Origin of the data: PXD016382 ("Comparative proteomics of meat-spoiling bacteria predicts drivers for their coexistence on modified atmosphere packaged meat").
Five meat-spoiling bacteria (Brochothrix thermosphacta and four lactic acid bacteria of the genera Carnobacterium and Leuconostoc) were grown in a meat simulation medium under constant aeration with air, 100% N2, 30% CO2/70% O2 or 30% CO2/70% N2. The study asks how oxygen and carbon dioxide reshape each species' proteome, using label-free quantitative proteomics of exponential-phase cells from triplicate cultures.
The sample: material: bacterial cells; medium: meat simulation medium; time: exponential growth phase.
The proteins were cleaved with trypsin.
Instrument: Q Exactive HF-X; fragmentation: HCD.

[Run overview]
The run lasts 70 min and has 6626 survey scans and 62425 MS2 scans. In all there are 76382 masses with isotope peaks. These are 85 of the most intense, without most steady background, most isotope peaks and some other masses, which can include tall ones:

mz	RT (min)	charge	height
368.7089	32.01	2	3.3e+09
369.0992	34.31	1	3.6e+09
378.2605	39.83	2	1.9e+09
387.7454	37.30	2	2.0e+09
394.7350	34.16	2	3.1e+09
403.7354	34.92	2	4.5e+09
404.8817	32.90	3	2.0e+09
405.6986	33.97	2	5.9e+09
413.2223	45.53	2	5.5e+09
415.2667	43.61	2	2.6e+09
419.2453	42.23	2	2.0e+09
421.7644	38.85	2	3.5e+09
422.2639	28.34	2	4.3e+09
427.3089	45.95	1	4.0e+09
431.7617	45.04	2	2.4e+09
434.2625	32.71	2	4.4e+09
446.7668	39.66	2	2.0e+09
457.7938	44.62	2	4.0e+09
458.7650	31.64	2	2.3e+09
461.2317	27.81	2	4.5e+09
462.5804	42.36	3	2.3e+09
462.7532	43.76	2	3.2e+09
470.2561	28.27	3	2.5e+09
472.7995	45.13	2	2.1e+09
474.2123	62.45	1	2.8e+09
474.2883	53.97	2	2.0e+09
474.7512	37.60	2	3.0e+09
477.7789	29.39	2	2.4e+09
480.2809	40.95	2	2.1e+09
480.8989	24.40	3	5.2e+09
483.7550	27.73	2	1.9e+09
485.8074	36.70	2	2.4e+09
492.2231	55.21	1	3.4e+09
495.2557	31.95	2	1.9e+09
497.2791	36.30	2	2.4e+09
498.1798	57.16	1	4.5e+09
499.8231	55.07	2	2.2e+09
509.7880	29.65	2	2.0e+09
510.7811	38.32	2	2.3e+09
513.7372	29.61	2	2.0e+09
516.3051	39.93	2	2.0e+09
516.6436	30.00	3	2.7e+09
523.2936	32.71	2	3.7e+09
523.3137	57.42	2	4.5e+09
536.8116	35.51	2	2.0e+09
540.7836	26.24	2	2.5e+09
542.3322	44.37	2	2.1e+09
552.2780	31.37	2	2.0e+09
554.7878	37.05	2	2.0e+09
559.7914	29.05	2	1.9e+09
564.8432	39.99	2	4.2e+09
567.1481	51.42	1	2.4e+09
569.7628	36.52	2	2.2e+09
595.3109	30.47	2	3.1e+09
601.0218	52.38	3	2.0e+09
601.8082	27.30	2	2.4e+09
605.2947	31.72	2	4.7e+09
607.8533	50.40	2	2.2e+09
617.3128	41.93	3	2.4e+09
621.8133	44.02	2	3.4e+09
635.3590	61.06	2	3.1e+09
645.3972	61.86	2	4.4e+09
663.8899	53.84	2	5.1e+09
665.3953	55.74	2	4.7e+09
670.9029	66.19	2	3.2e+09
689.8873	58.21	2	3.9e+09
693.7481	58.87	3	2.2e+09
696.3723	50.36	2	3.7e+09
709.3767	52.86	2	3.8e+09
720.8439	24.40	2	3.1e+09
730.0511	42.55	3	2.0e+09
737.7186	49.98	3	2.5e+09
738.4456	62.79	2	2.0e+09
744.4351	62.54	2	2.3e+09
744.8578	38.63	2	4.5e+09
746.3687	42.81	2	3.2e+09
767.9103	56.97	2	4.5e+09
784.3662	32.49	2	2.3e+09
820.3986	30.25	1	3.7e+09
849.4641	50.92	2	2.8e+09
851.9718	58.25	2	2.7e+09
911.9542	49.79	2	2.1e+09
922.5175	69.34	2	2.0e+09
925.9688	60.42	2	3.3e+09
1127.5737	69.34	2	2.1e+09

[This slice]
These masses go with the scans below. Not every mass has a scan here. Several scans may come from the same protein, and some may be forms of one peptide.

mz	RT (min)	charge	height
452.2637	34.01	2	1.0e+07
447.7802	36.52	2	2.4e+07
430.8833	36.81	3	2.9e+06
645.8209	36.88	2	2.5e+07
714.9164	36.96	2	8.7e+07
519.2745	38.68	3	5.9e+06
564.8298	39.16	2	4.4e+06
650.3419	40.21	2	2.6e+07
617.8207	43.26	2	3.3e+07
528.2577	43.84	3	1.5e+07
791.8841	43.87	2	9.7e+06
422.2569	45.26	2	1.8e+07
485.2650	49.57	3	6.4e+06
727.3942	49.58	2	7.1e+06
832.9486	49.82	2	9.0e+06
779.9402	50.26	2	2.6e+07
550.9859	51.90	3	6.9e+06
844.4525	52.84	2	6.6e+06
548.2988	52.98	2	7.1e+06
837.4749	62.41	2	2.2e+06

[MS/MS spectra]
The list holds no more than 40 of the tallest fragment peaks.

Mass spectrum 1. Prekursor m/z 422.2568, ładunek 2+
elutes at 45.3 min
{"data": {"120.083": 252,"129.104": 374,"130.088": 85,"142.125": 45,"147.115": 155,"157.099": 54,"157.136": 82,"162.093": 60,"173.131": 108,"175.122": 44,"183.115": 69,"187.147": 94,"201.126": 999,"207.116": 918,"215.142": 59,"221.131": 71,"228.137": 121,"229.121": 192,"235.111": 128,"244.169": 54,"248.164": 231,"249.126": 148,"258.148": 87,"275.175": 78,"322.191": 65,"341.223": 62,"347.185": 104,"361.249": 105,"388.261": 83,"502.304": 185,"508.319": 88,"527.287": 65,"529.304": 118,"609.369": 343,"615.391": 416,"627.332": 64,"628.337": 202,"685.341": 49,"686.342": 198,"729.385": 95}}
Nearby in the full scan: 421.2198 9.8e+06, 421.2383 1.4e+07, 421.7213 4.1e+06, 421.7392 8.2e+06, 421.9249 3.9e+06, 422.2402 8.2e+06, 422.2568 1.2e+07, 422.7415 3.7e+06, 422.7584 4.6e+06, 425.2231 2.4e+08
Best match: DLLNLQK
Certainty: 90%
Protein: 16S rRNA (cytosine(967)-C(5))-methyltransferase (rsmB, A0AAW9JV06)
Annotation:
201.126,a2
615.391,y5
129.104,y1-18
229.121,b2
502.304,y4
147.115,y1
258.148,y2-17
130.088,y1-17
388.261,y3
275.175,y2
341.223,internal LLN

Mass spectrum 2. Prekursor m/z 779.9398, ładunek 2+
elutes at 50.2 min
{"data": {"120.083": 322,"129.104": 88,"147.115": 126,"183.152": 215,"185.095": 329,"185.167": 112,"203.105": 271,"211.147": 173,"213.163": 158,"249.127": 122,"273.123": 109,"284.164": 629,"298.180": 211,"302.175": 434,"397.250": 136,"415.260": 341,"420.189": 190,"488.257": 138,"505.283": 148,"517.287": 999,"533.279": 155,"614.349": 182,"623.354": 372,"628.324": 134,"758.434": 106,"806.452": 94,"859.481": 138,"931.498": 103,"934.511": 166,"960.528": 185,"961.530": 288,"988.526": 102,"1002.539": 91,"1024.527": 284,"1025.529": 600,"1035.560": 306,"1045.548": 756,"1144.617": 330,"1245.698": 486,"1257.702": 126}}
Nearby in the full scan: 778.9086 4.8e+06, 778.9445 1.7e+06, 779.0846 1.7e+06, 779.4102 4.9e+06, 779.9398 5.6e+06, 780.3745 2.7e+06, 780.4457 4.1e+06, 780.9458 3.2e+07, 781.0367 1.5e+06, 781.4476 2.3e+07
Best match: TTVLVGETLQPC(+57.02)LK
Certainty: 99%
Protein: 16S rRNA (cytosine(967)-C(5))-methyltransferase (rsmB, A0AAW9JV06)
Annotation:
517.287,y4
1045.548,y9
284.164,b3-18
302.175,b3
415.260,b4
1144.617,y10
185.095,b2-18
203.105,b2
213.163,internal VL
859.481,y7
397.250,b4-18
628.324,y5-17
1257.702,y11
147.115,y1
185.167,internal VL-28
758.434,y6
988.526,y8
129.104,y1-18

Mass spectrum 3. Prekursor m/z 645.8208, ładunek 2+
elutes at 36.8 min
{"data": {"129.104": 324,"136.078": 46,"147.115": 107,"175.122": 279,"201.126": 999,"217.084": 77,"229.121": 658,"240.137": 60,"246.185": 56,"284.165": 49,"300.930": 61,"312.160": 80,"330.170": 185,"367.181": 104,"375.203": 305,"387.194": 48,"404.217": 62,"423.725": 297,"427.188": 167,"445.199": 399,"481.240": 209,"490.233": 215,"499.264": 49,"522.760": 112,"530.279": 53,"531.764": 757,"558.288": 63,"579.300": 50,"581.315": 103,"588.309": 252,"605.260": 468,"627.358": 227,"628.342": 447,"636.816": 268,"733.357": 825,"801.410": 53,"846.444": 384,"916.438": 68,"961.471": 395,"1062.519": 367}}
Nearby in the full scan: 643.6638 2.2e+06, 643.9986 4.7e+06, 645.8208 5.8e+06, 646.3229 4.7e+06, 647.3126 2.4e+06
Best match: DLTDIKDDAER
Certainty: 99%
Protein: 16S rRNA (cytosine(967)-C(5))-methyltransferase (rsmB, A0AAW9JV06)
Annotation:
201.126,a2
733.357,y6
531.764,y9^2
229.121,b2
605.260,y5
445.199,b4
961.471,y8
846.444,y7
1062.519,y9
375.203,y3
423.725,y7^2
175.122,y1
636.816,prec-18^2
588.309,y10^2
490.233,y4
481.240,y8^2
330.170,b3
427.188,b4-18
522.760,y9-18^2
367.181,y6^2
312.160,b3-18
217.084,internal TD
916.438,b8
558.288,b5
801.410,b7
579.300,y10-18^2

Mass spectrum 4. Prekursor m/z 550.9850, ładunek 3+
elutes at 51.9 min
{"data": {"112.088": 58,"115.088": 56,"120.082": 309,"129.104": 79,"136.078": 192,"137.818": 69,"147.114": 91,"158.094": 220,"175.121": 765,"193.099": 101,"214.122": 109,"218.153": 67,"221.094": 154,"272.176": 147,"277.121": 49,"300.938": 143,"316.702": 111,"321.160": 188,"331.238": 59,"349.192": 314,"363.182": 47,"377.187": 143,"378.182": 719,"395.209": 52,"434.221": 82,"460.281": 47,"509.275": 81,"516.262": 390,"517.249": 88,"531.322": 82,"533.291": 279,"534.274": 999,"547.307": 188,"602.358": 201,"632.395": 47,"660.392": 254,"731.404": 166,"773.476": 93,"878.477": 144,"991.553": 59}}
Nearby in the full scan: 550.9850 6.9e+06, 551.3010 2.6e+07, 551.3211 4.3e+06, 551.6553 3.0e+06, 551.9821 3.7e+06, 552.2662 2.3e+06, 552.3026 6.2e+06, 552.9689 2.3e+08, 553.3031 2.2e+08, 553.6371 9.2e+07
Best match: IPQHAILFEAAEIAK
Certainty: 99%
Protein: 16S rRNA (cytosine(967)-C(5))-methyltransferase (rsmB, A0AAW9JV06)
Annotation:
120.082,immonium F
660.392,b6
602.358,y6
547.307,b5
731.404,y7
878.477,y8
773.476,b7
147.114,y1
434.221,internal PQHA
531.322,y5
129.104,y1-18
218.153,y2
331.238,y3
991.553,y9
363.182,internal PQH
460.281,y4
632.395,a6

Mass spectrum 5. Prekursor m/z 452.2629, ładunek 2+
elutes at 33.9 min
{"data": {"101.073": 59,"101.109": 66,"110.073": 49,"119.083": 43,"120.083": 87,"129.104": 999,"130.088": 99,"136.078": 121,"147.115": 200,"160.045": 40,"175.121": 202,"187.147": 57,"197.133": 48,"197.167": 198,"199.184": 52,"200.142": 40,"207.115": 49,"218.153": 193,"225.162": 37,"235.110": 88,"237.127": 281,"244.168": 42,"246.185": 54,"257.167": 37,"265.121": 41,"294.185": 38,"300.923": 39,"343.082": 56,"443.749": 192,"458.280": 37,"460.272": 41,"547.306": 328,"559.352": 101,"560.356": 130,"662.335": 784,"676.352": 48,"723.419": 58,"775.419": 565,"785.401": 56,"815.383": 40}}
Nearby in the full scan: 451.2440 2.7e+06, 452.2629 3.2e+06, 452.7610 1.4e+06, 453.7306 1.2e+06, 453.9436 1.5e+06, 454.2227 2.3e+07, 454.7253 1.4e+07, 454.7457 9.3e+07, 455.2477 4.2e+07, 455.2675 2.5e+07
Best match: KIDSWVR
Certainty: 99%
Protein: 16S rRNA (cytosine(967)-C(5))-methyltransferase (rsmB, A0AAW9JV06)
Annotation:
662.335,y5
775.419,y6
547.306,y4
175.121,y1
443.749,prec-17^2
101.109,a1
460.272,y3
257.167,y2-17
225.162,b2-17

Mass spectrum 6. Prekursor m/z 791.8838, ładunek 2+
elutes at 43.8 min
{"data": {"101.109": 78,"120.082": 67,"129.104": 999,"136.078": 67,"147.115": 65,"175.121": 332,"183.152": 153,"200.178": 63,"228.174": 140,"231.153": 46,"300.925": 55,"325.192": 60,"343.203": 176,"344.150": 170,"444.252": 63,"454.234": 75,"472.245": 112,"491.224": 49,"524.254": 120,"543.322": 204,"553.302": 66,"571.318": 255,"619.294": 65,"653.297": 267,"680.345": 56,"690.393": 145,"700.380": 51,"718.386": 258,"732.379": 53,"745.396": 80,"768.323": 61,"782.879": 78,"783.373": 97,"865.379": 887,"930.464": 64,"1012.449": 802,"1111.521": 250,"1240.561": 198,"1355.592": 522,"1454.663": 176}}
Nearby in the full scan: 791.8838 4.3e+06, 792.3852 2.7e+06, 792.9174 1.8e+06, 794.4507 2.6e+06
Best match: KVDEVFPDESFDR
Certainty: 99%
Protein: 16S rRNA (cytosine(967)-C(5))-methyltransferase (rsmB, A0AAW9JV06)
Annotation:
865.379,y7
1012.449,y8
1355.592,y11
175.121,y1
653.297,y5
718.386,b6
571.318,b5
1111.521,y9
543.322,a5
1240.561,y10
343.203,b3
1454.663,y12
344.150,internal VDE
690.393,a6
228.174,b2
524.254,y4
472.245,b4
783.373,prec-17^2
101.109,a1
782.879,prec-18^2
454.234,b4-18
120.082,immonium F
553.302,b5-18
930.464,b8
444.252,a4
200.178,a2
768.323,y6
325.192,b3-18
700.380,b6-18

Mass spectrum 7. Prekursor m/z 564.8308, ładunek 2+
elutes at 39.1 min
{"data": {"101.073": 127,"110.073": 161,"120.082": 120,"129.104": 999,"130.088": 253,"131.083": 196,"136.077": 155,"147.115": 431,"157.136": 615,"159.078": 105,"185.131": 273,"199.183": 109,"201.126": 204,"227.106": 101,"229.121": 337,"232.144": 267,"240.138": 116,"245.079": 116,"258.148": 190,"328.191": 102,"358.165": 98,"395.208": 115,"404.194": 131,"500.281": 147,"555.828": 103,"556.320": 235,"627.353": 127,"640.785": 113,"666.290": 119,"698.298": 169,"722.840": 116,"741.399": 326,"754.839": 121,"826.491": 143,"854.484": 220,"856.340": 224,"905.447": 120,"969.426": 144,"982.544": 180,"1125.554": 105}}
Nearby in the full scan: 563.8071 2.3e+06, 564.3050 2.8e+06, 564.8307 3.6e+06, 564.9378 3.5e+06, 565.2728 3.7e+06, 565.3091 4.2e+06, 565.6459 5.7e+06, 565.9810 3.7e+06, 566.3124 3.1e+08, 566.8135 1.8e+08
Best match: ERDLLNLQK
Certainty: 98%
Protein: 16S rRNA (cytosine(967)-C(5))-methyltransferase (rsmB, A0AAW9JV06)
Annotation:
129.104,y1-18
147.115,y1
741.399,b6
130.088,y1-17
556.320,prec-17^2
854.484,b7
258.148,y2-17
982.544,b8
826.491,a7
101.073,immonium Q
627.353,b5
555.828,prec-18^2

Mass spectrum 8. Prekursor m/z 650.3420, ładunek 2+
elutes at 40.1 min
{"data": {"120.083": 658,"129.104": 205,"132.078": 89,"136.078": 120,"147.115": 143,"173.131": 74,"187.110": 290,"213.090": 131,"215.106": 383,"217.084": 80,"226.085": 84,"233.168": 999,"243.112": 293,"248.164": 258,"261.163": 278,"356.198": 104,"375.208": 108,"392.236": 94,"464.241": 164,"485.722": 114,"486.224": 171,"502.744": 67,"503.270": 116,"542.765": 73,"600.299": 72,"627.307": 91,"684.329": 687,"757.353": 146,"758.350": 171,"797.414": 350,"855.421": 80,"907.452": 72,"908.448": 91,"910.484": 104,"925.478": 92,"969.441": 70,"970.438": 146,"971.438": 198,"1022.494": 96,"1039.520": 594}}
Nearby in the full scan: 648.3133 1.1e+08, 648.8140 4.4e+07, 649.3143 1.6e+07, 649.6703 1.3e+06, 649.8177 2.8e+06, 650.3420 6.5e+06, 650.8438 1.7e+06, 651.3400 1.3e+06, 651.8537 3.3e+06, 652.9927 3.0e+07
Best match: FINQIGYSETK
Certainty: 99%
Protein: 16S rRNA (cytosine(967)-C(5))-methyltransferase (rsmB, A0AAW9JV06)
Annotation:
233.168,a2
684.329,y6
120.083,immonium F
1039.520,y9
797.414,y7
243.112,internal NQ
261.163,b2
248.164,y2
129.104,y1-18
464.241,y4
147.115,y1
136.078,immonium Y
503.270,b4
375.208,b3
356.198,internal INQ
1022.494,y9-17
925.478,y8
627.307,y5
908.448,y8-17
217.084,internal SE

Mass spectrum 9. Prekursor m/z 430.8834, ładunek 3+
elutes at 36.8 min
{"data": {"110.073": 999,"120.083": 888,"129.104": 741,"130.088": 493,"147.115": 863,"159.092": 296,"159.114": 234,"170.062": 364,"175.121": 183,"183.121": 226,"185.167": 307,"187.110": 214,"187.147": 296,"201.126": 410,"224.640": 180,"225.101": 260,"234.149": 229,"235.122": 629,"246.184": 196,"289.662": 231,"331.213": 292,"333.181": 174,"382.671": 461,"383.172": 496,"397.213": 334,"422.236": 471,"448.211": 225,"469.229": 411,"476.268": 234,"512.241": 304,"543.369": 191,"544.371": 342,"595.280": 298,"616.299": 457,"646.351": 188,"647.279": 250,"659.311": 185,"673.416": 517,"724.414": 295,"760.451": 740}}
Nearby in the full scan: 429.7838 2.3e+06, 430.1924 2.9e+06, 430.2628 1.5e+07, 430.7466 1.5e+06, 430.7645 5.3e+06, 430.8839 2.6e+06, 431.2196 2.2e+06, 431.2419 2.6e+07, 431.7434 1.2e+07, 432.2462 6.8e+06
Best match: DLTDIKDDAER
Certainty: 60%
Protein: 16S rRNA (cytosine(967)-C(5))-methyltransferase (rsmB, A0AAW9JV06), if the peptide is right
Annotation:
201.126,a2
175.121,y1

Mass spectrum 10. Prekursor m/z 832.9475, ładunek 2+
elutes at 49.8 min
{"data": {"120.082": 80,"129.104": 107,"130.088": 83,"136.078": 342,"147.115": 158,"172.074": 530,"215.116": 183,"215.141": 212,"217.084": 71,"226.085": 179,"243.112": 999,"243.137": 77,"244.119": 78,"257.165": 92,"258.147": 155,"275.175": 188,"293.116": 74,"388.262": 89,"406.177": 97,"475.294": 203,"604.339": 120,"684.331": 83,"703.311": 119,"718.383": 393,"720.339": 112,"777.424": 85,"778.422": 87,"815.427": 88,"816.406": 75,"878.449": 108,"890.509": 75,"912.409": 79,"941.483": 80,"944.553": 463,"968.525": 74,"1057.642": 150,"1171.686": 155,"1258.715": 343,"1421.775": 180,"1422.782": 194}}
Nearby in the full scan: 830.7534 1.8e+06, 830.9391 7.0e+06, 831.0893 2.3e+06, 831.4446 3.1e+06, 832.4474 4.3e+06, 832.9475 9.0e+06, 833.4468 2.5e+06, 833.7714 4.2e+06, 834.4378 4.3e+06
Best match: NGAYSNLLLNESIQK selected as M+1
Certainty: 99%
Protein: 16S rRNA (cytosine(967)-C(5))-methyltransferase (rsmB, A0AAW9JV06)
Annotation:
243.112,b3
172.074,b2
944.553,y8
718.383,y6
1258.715,y11
136.078,immonium Y
475.294,y4
1422.782,y12 13C
275.175,y2
215.116,a3
1421.775,y12
226.085,b3-17
147.115,y1
1171.686,y10
258.147,y2-17
1057.642,y9
604.339,y5
703.311,b7-17
720.339,b7
129.104,y1-18
406.177,b4
257.165,y2-18
388.262,y3
130.088,y1-17
816.406,b8-17
217.084,internal ES

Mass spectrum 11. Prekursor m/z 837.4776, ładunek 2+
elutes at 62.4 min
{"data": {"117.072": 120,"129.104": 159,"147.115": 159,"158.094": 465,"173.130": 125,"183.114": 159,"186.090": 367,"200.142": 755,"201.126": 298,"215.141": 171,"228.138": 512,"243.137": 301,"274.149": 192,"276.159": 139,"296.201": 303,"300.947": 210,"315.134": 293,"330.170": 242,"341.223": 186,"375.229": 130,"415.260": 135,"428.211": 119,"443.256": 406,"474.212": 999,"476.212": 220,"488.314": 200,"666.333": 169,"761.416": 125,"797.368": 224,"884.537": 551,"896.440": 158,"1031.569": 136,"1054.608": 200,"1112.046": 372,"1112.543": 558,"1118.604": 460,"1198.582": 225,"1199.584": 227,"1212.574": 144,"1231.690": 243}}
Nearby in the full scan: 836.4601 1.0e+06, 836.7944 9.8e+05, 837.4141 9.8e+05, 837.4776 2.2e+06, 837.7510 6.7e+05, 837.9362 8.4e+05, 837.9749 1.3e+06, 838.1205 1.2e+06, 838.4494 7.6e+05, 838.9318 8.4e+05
Best match: LSLEISM(+15.99)PLWLVEK
Certainty: 99%
Protein: 16S rRNA (cytosine(967)-C(5))-methyltransferase (rsmB, A0AAW9JV06)
Annotation:
884.537,y7
1118.604,y9
443.256,b4
296.201,b3-18
201.126,b2
1231.690,y10
330.170,internal SLE
488.314,y4
1054.608,y9-64
147.115,y1
183.114,b2-18
129.104,y1-18
276.159,y2
1031.569,y8
415.260,a4
375.229,y3
173.130,a2

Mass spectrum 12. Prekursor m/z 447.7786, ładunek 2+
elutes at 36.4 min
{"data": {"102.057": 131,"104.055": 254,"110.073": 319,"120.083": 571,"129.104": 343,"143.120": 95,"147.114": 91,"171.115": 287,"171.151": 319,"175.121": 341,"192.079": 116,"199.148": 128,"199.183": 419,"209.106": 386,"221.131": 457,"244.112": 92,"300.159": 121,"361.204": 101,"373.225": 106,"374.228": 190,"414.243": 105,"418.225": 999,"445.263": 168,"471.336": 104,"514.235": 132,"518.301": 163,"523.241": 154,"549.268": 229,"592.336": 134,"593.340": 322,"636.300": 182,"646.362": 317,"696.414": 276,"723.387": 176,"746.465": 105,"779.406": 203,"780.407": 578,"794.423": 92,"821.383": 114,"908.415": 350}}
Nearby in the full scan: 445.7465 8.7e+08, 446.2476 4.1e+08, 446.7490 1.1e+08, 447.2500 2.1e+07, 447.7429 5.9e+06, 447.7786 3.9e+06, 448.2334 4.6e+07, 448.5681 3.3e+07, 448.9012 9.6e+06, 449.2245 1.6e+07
Best match: VVALDLHK
Certainty: 90%
Protein: 16S rRNA (cytosine(967)-C(5))-methyltransferase (rsmB, A0AAW9JV06)
Annotation:
110.073,immonium H
171.151,a2
696.414,y6
147.114,y1

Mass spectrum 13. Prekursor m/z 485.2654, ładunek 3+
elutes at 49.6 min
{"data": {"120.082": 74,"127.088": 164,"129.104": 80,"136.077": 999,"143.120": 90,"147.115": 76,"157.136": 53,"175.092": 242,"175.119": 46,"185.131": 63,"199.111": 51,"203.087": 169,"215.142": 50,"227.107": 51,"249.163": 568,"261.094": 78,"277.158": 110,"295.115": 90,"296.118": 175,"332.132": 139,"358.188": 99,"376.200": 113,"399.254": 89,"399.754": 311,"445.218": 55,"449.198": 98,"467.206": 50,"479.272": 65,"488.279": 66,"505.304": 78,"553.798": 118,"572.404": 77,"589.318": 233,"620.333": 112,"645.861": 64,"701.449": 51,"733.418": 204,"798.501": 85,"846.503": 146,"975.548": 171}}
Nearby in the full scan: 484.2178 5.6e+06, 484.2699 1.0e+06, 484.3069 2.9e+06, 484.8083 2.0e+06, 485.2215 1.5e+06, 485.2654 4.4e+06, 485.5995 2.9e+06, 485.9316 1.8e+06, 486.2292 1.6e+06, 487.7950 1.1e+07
Best match: YLAMEILDKTEK
Certainty: 99%
Protein: 16S rRNA (cytosine(967)-C(5))-methyltransferase (rsmB, A0AAW9JV06)
Annotation:
136.077,immonium Y
249.163,a2
175.092,internal AM-28
589.318,y10^2
733.418,y6
975.548,y8
203.087,internal AM
846.503,y7
332.132,internal AME
553.798,y9^2
620.333,y5
277.158,b2
129.104,y1-18
261.094,internal ME
505.304,y4
147.115,y1
488.279,y8^2
479.272,y8-18^2
645.861,y11^2
185.131,internal LA
445.218,internal LAME
157.136,internal LA-28

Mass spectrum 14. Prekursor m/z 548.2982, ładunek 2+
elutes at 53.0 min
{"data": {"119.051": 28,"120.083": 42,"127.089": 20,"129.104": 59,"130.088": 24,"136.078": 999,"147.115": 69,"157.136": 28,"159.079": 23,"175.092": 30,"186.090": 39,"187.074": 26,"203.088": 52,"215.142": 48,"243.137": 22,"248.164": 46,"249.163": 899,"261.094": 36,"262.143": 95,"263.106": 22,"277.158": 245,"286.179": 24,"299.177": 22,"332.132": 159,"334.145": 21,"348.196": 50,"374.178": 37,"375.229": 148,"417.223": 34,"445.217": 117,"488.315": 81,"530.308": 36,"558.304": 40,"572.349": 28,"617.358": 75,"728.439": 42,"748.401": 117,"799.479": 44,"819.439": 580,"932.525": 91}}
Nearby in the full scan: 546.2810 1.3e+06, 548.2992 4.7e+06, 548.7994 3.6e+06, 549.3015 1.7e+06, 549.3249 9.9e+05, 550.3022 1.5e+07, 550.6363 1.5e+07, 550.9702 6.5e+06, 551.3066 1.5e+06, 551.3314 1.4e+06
Against scan 13, the neutral mass is about 358.19 Da lighter. Shared peaks include scan 13's b2 and y1. Moved by the same mass: scan 13's y5 to 262.143 (y2 here), y6 to 375.229 (y3 here), y7 to 488.315 (y4 here), y8 to 617.358 (y5 here).
Best match: YLAMEILDK
Certainty: 99%
Protein: 16S rRNA (cytosine(967)-C(5))-methyltransferase (rsmB, A0AAW9JV06)
Annotation:
136.078,immonium Y
249.163,a2
819.439,y7
277.158,b2
332.132,internal AME
375.229,y3
748.401,y6
445.217,internal LAME
262.143,y2
932.525,y8
488.315,y4
617.358,y5
147.115,y1
129.104,y1-18
203.088,internal AM
348.196,b3
215.142,internal EI-28
374.178,internal MEI
261.094,internal ME
175.092,internal AM-28
130.088,y1-17
243.137,internal EI

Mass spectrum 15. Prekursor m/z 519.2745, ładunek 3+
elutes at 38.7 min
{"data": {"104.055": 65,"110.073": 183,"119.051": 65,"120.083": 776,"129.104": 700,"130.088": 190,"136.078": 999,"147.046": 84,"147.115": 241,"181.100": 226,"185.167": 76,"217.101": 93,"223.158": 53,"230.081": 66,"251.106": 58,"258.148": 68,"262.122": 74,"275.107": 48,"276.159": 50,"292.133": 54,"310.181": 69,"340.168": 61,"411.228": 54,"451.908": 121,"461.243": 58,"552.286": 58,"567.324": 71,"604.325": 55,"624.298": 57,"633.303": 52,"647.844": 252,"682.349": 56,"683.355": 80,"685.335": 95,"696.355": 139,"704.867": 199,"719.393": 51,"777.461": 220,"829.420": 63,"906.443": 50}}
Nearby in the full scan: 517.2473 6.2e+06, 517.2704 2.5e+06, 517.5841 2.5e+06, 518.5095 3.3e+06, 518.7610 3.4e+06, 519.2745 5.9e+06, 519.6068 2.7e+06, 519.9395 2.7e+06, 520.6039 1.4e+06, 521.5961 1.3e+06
Best match: TTHIASFLSHEAGGK
Certainty: 90%
Runners-up: FNSFRPTETSLEK, 5%
More than one peptide fits the precursor and some of the fragments.
Protein: 16S rRNA (cytosine(967)-C(5))-methyltransferase (rsmB, A0AAW9JV06)
Annotation for the leading candidate:
120.083,immonium F
129.104,y1-18
147.115,y1
130.088,y1-17
110.073,immonium H
696.355,b14-18^2
451.908,y13^3
685.335,y7
340.168,b3
461.243,y5
552.286,y11^2
Likely also present: YQGGDNAGHTIKFDGVTYK (4+), giving b2 292.133, y2 310.181, y3 411.228, y5 567.324, y6 682.349, y7 829.420

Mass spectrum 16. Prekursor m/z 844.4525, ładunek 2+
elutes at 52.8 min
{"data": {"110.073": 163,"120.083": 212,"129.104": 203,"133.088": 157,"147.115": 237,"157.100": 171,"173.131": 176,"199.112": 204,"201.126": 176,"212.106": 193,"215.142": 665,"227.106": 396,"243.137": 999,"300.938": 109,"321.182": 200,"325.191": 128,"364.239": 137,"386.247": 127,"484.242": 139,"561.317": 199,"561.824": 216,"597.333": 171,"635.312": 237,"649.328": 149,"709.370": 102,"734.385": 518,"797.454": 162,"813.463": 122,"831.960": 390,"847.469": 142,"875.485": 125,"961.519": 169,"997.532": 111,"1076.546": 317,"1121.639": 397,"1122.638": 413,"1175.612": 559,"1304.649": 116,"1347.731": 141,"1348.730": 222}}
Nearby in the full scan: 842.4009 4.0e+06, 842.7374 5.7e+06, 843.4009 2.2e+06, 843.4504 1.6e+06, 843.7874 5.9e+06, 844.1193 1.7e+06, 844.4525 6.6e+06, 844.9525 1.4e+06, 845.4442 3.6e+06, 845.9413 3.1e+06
Best match: TVEQFLALHPEFEK
Certainty: 60%
Protein: 16S rRNA (cytosine(967)-C(5))-methyltransferase (rsmB, A0AAW9JV06), if the peptide is right
Annotation:
147.115,y1
120.083,immonium F
129.104,y1-18
201.126,b2
173.131,a2
110.073,immonium H
649.328,y5

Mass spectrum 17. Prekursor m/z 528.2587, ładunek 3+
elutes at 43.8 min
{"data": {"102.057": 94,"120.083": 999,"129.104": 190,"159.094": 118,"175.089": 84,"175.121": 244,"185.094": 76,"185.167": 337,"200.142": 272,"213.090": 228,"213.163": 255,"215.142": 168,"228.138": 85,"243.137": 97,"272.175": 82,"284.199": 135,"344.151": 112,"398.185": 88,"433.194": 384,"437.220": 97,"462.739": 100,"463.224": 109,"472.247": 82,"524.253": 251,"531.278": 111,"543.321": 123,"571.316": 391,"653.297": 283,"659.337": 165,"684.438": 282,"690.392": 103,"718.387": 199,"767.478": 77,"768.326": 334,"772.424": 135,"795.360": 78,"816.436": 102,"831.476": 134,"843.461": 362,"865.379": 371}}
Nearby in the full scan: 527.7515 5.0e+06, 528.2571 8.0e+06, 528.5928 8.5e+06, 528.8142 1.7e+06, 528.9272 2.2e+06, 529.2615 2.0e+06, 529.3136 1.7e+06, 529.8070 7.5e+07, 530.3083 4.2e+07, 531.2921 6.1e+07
The same neutral mass as scan 6, at another charge and at about the same time. Recurring here: that scan's b4, b5, b6, y1, y4, y5, y6 and y7.
Best match: KVDEVFPDESFDR
Certainty: 99%
Protein: 16S rRNA (cytosine(967)-C(5))-methyltransferase (rsmB, A0AAW9JV06)
Annotation:
120.083,immonium F
571.316,b5
433.194,y7^2
865.379,y7
768.326,y6
653.297,y5
524.253,y4
175.121,y1
213.090,internal PD
718.387,b6
543.321,a5
344.151,internal VDE
690.392,a6
437.220,y3
102.057,immonium E
472.247,b4
185.094,internal PD-28

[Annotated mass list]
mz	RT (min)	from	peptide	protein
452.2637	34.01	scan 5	KIDSWVR	rsmB
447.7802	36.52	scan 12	VVALDLHK	rsmB
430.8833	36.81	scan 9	DLTDIKDDAER (uncertain)	rsmB, if the peptide is right
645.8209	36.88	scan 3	DLTDIKDDAER	rsmB
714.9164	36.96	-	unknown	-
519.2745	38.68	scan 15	TTHIASFLSHEAGGK	rsmB
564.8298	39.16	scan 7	ERDLLNLQK	rsmB
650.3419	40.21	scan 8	FINQIGYSETK	rsmB
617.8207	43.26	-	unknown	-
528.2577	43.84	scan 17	KVDEVFPDESFDR	rsmB
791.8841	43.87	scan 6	KVDEVFPDESFDR	rsmB
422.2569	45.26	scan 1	DLLNLQK	rsmB
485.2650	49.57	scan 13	YLAMEILDKTEK	rsmB
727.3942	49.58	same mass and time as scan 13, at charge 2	YLAMEILDKTEK	rsmB
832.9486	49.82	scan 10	NGAYSNLLLNESIQK selected as M+1	rsmB
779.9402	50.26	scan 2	TTVLVGETLQPC(+57.02)LK	rsmB
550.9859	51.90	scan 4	IPQHAILFEAAEIAK	rsmB
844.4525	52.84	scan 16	TVEQFLALHPEFEK (uncertain)	rsmB, if the peptide is right
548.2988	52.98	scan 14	YLAMEILDK	rsmB
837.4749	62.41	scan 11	LSLEISM(+15.99)PLWLVEK	rsmB

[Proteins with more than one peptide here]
- Scans 1, 2, 3, 4, 5, 6, 7, 8, 10, 11, 12, 13, 14, 15 and 17: 14 peptides of 16S rRNA (cytosine(967)-C(5))-methyltransferase (rsmB, A0AAW9JV06). These scans cover residues 23-49, 87-93, 109-123, 148-183, 281-303, 331-343, 368-376 and 424-437 of its 462 residues. Scans 9 and 16 may belong here too.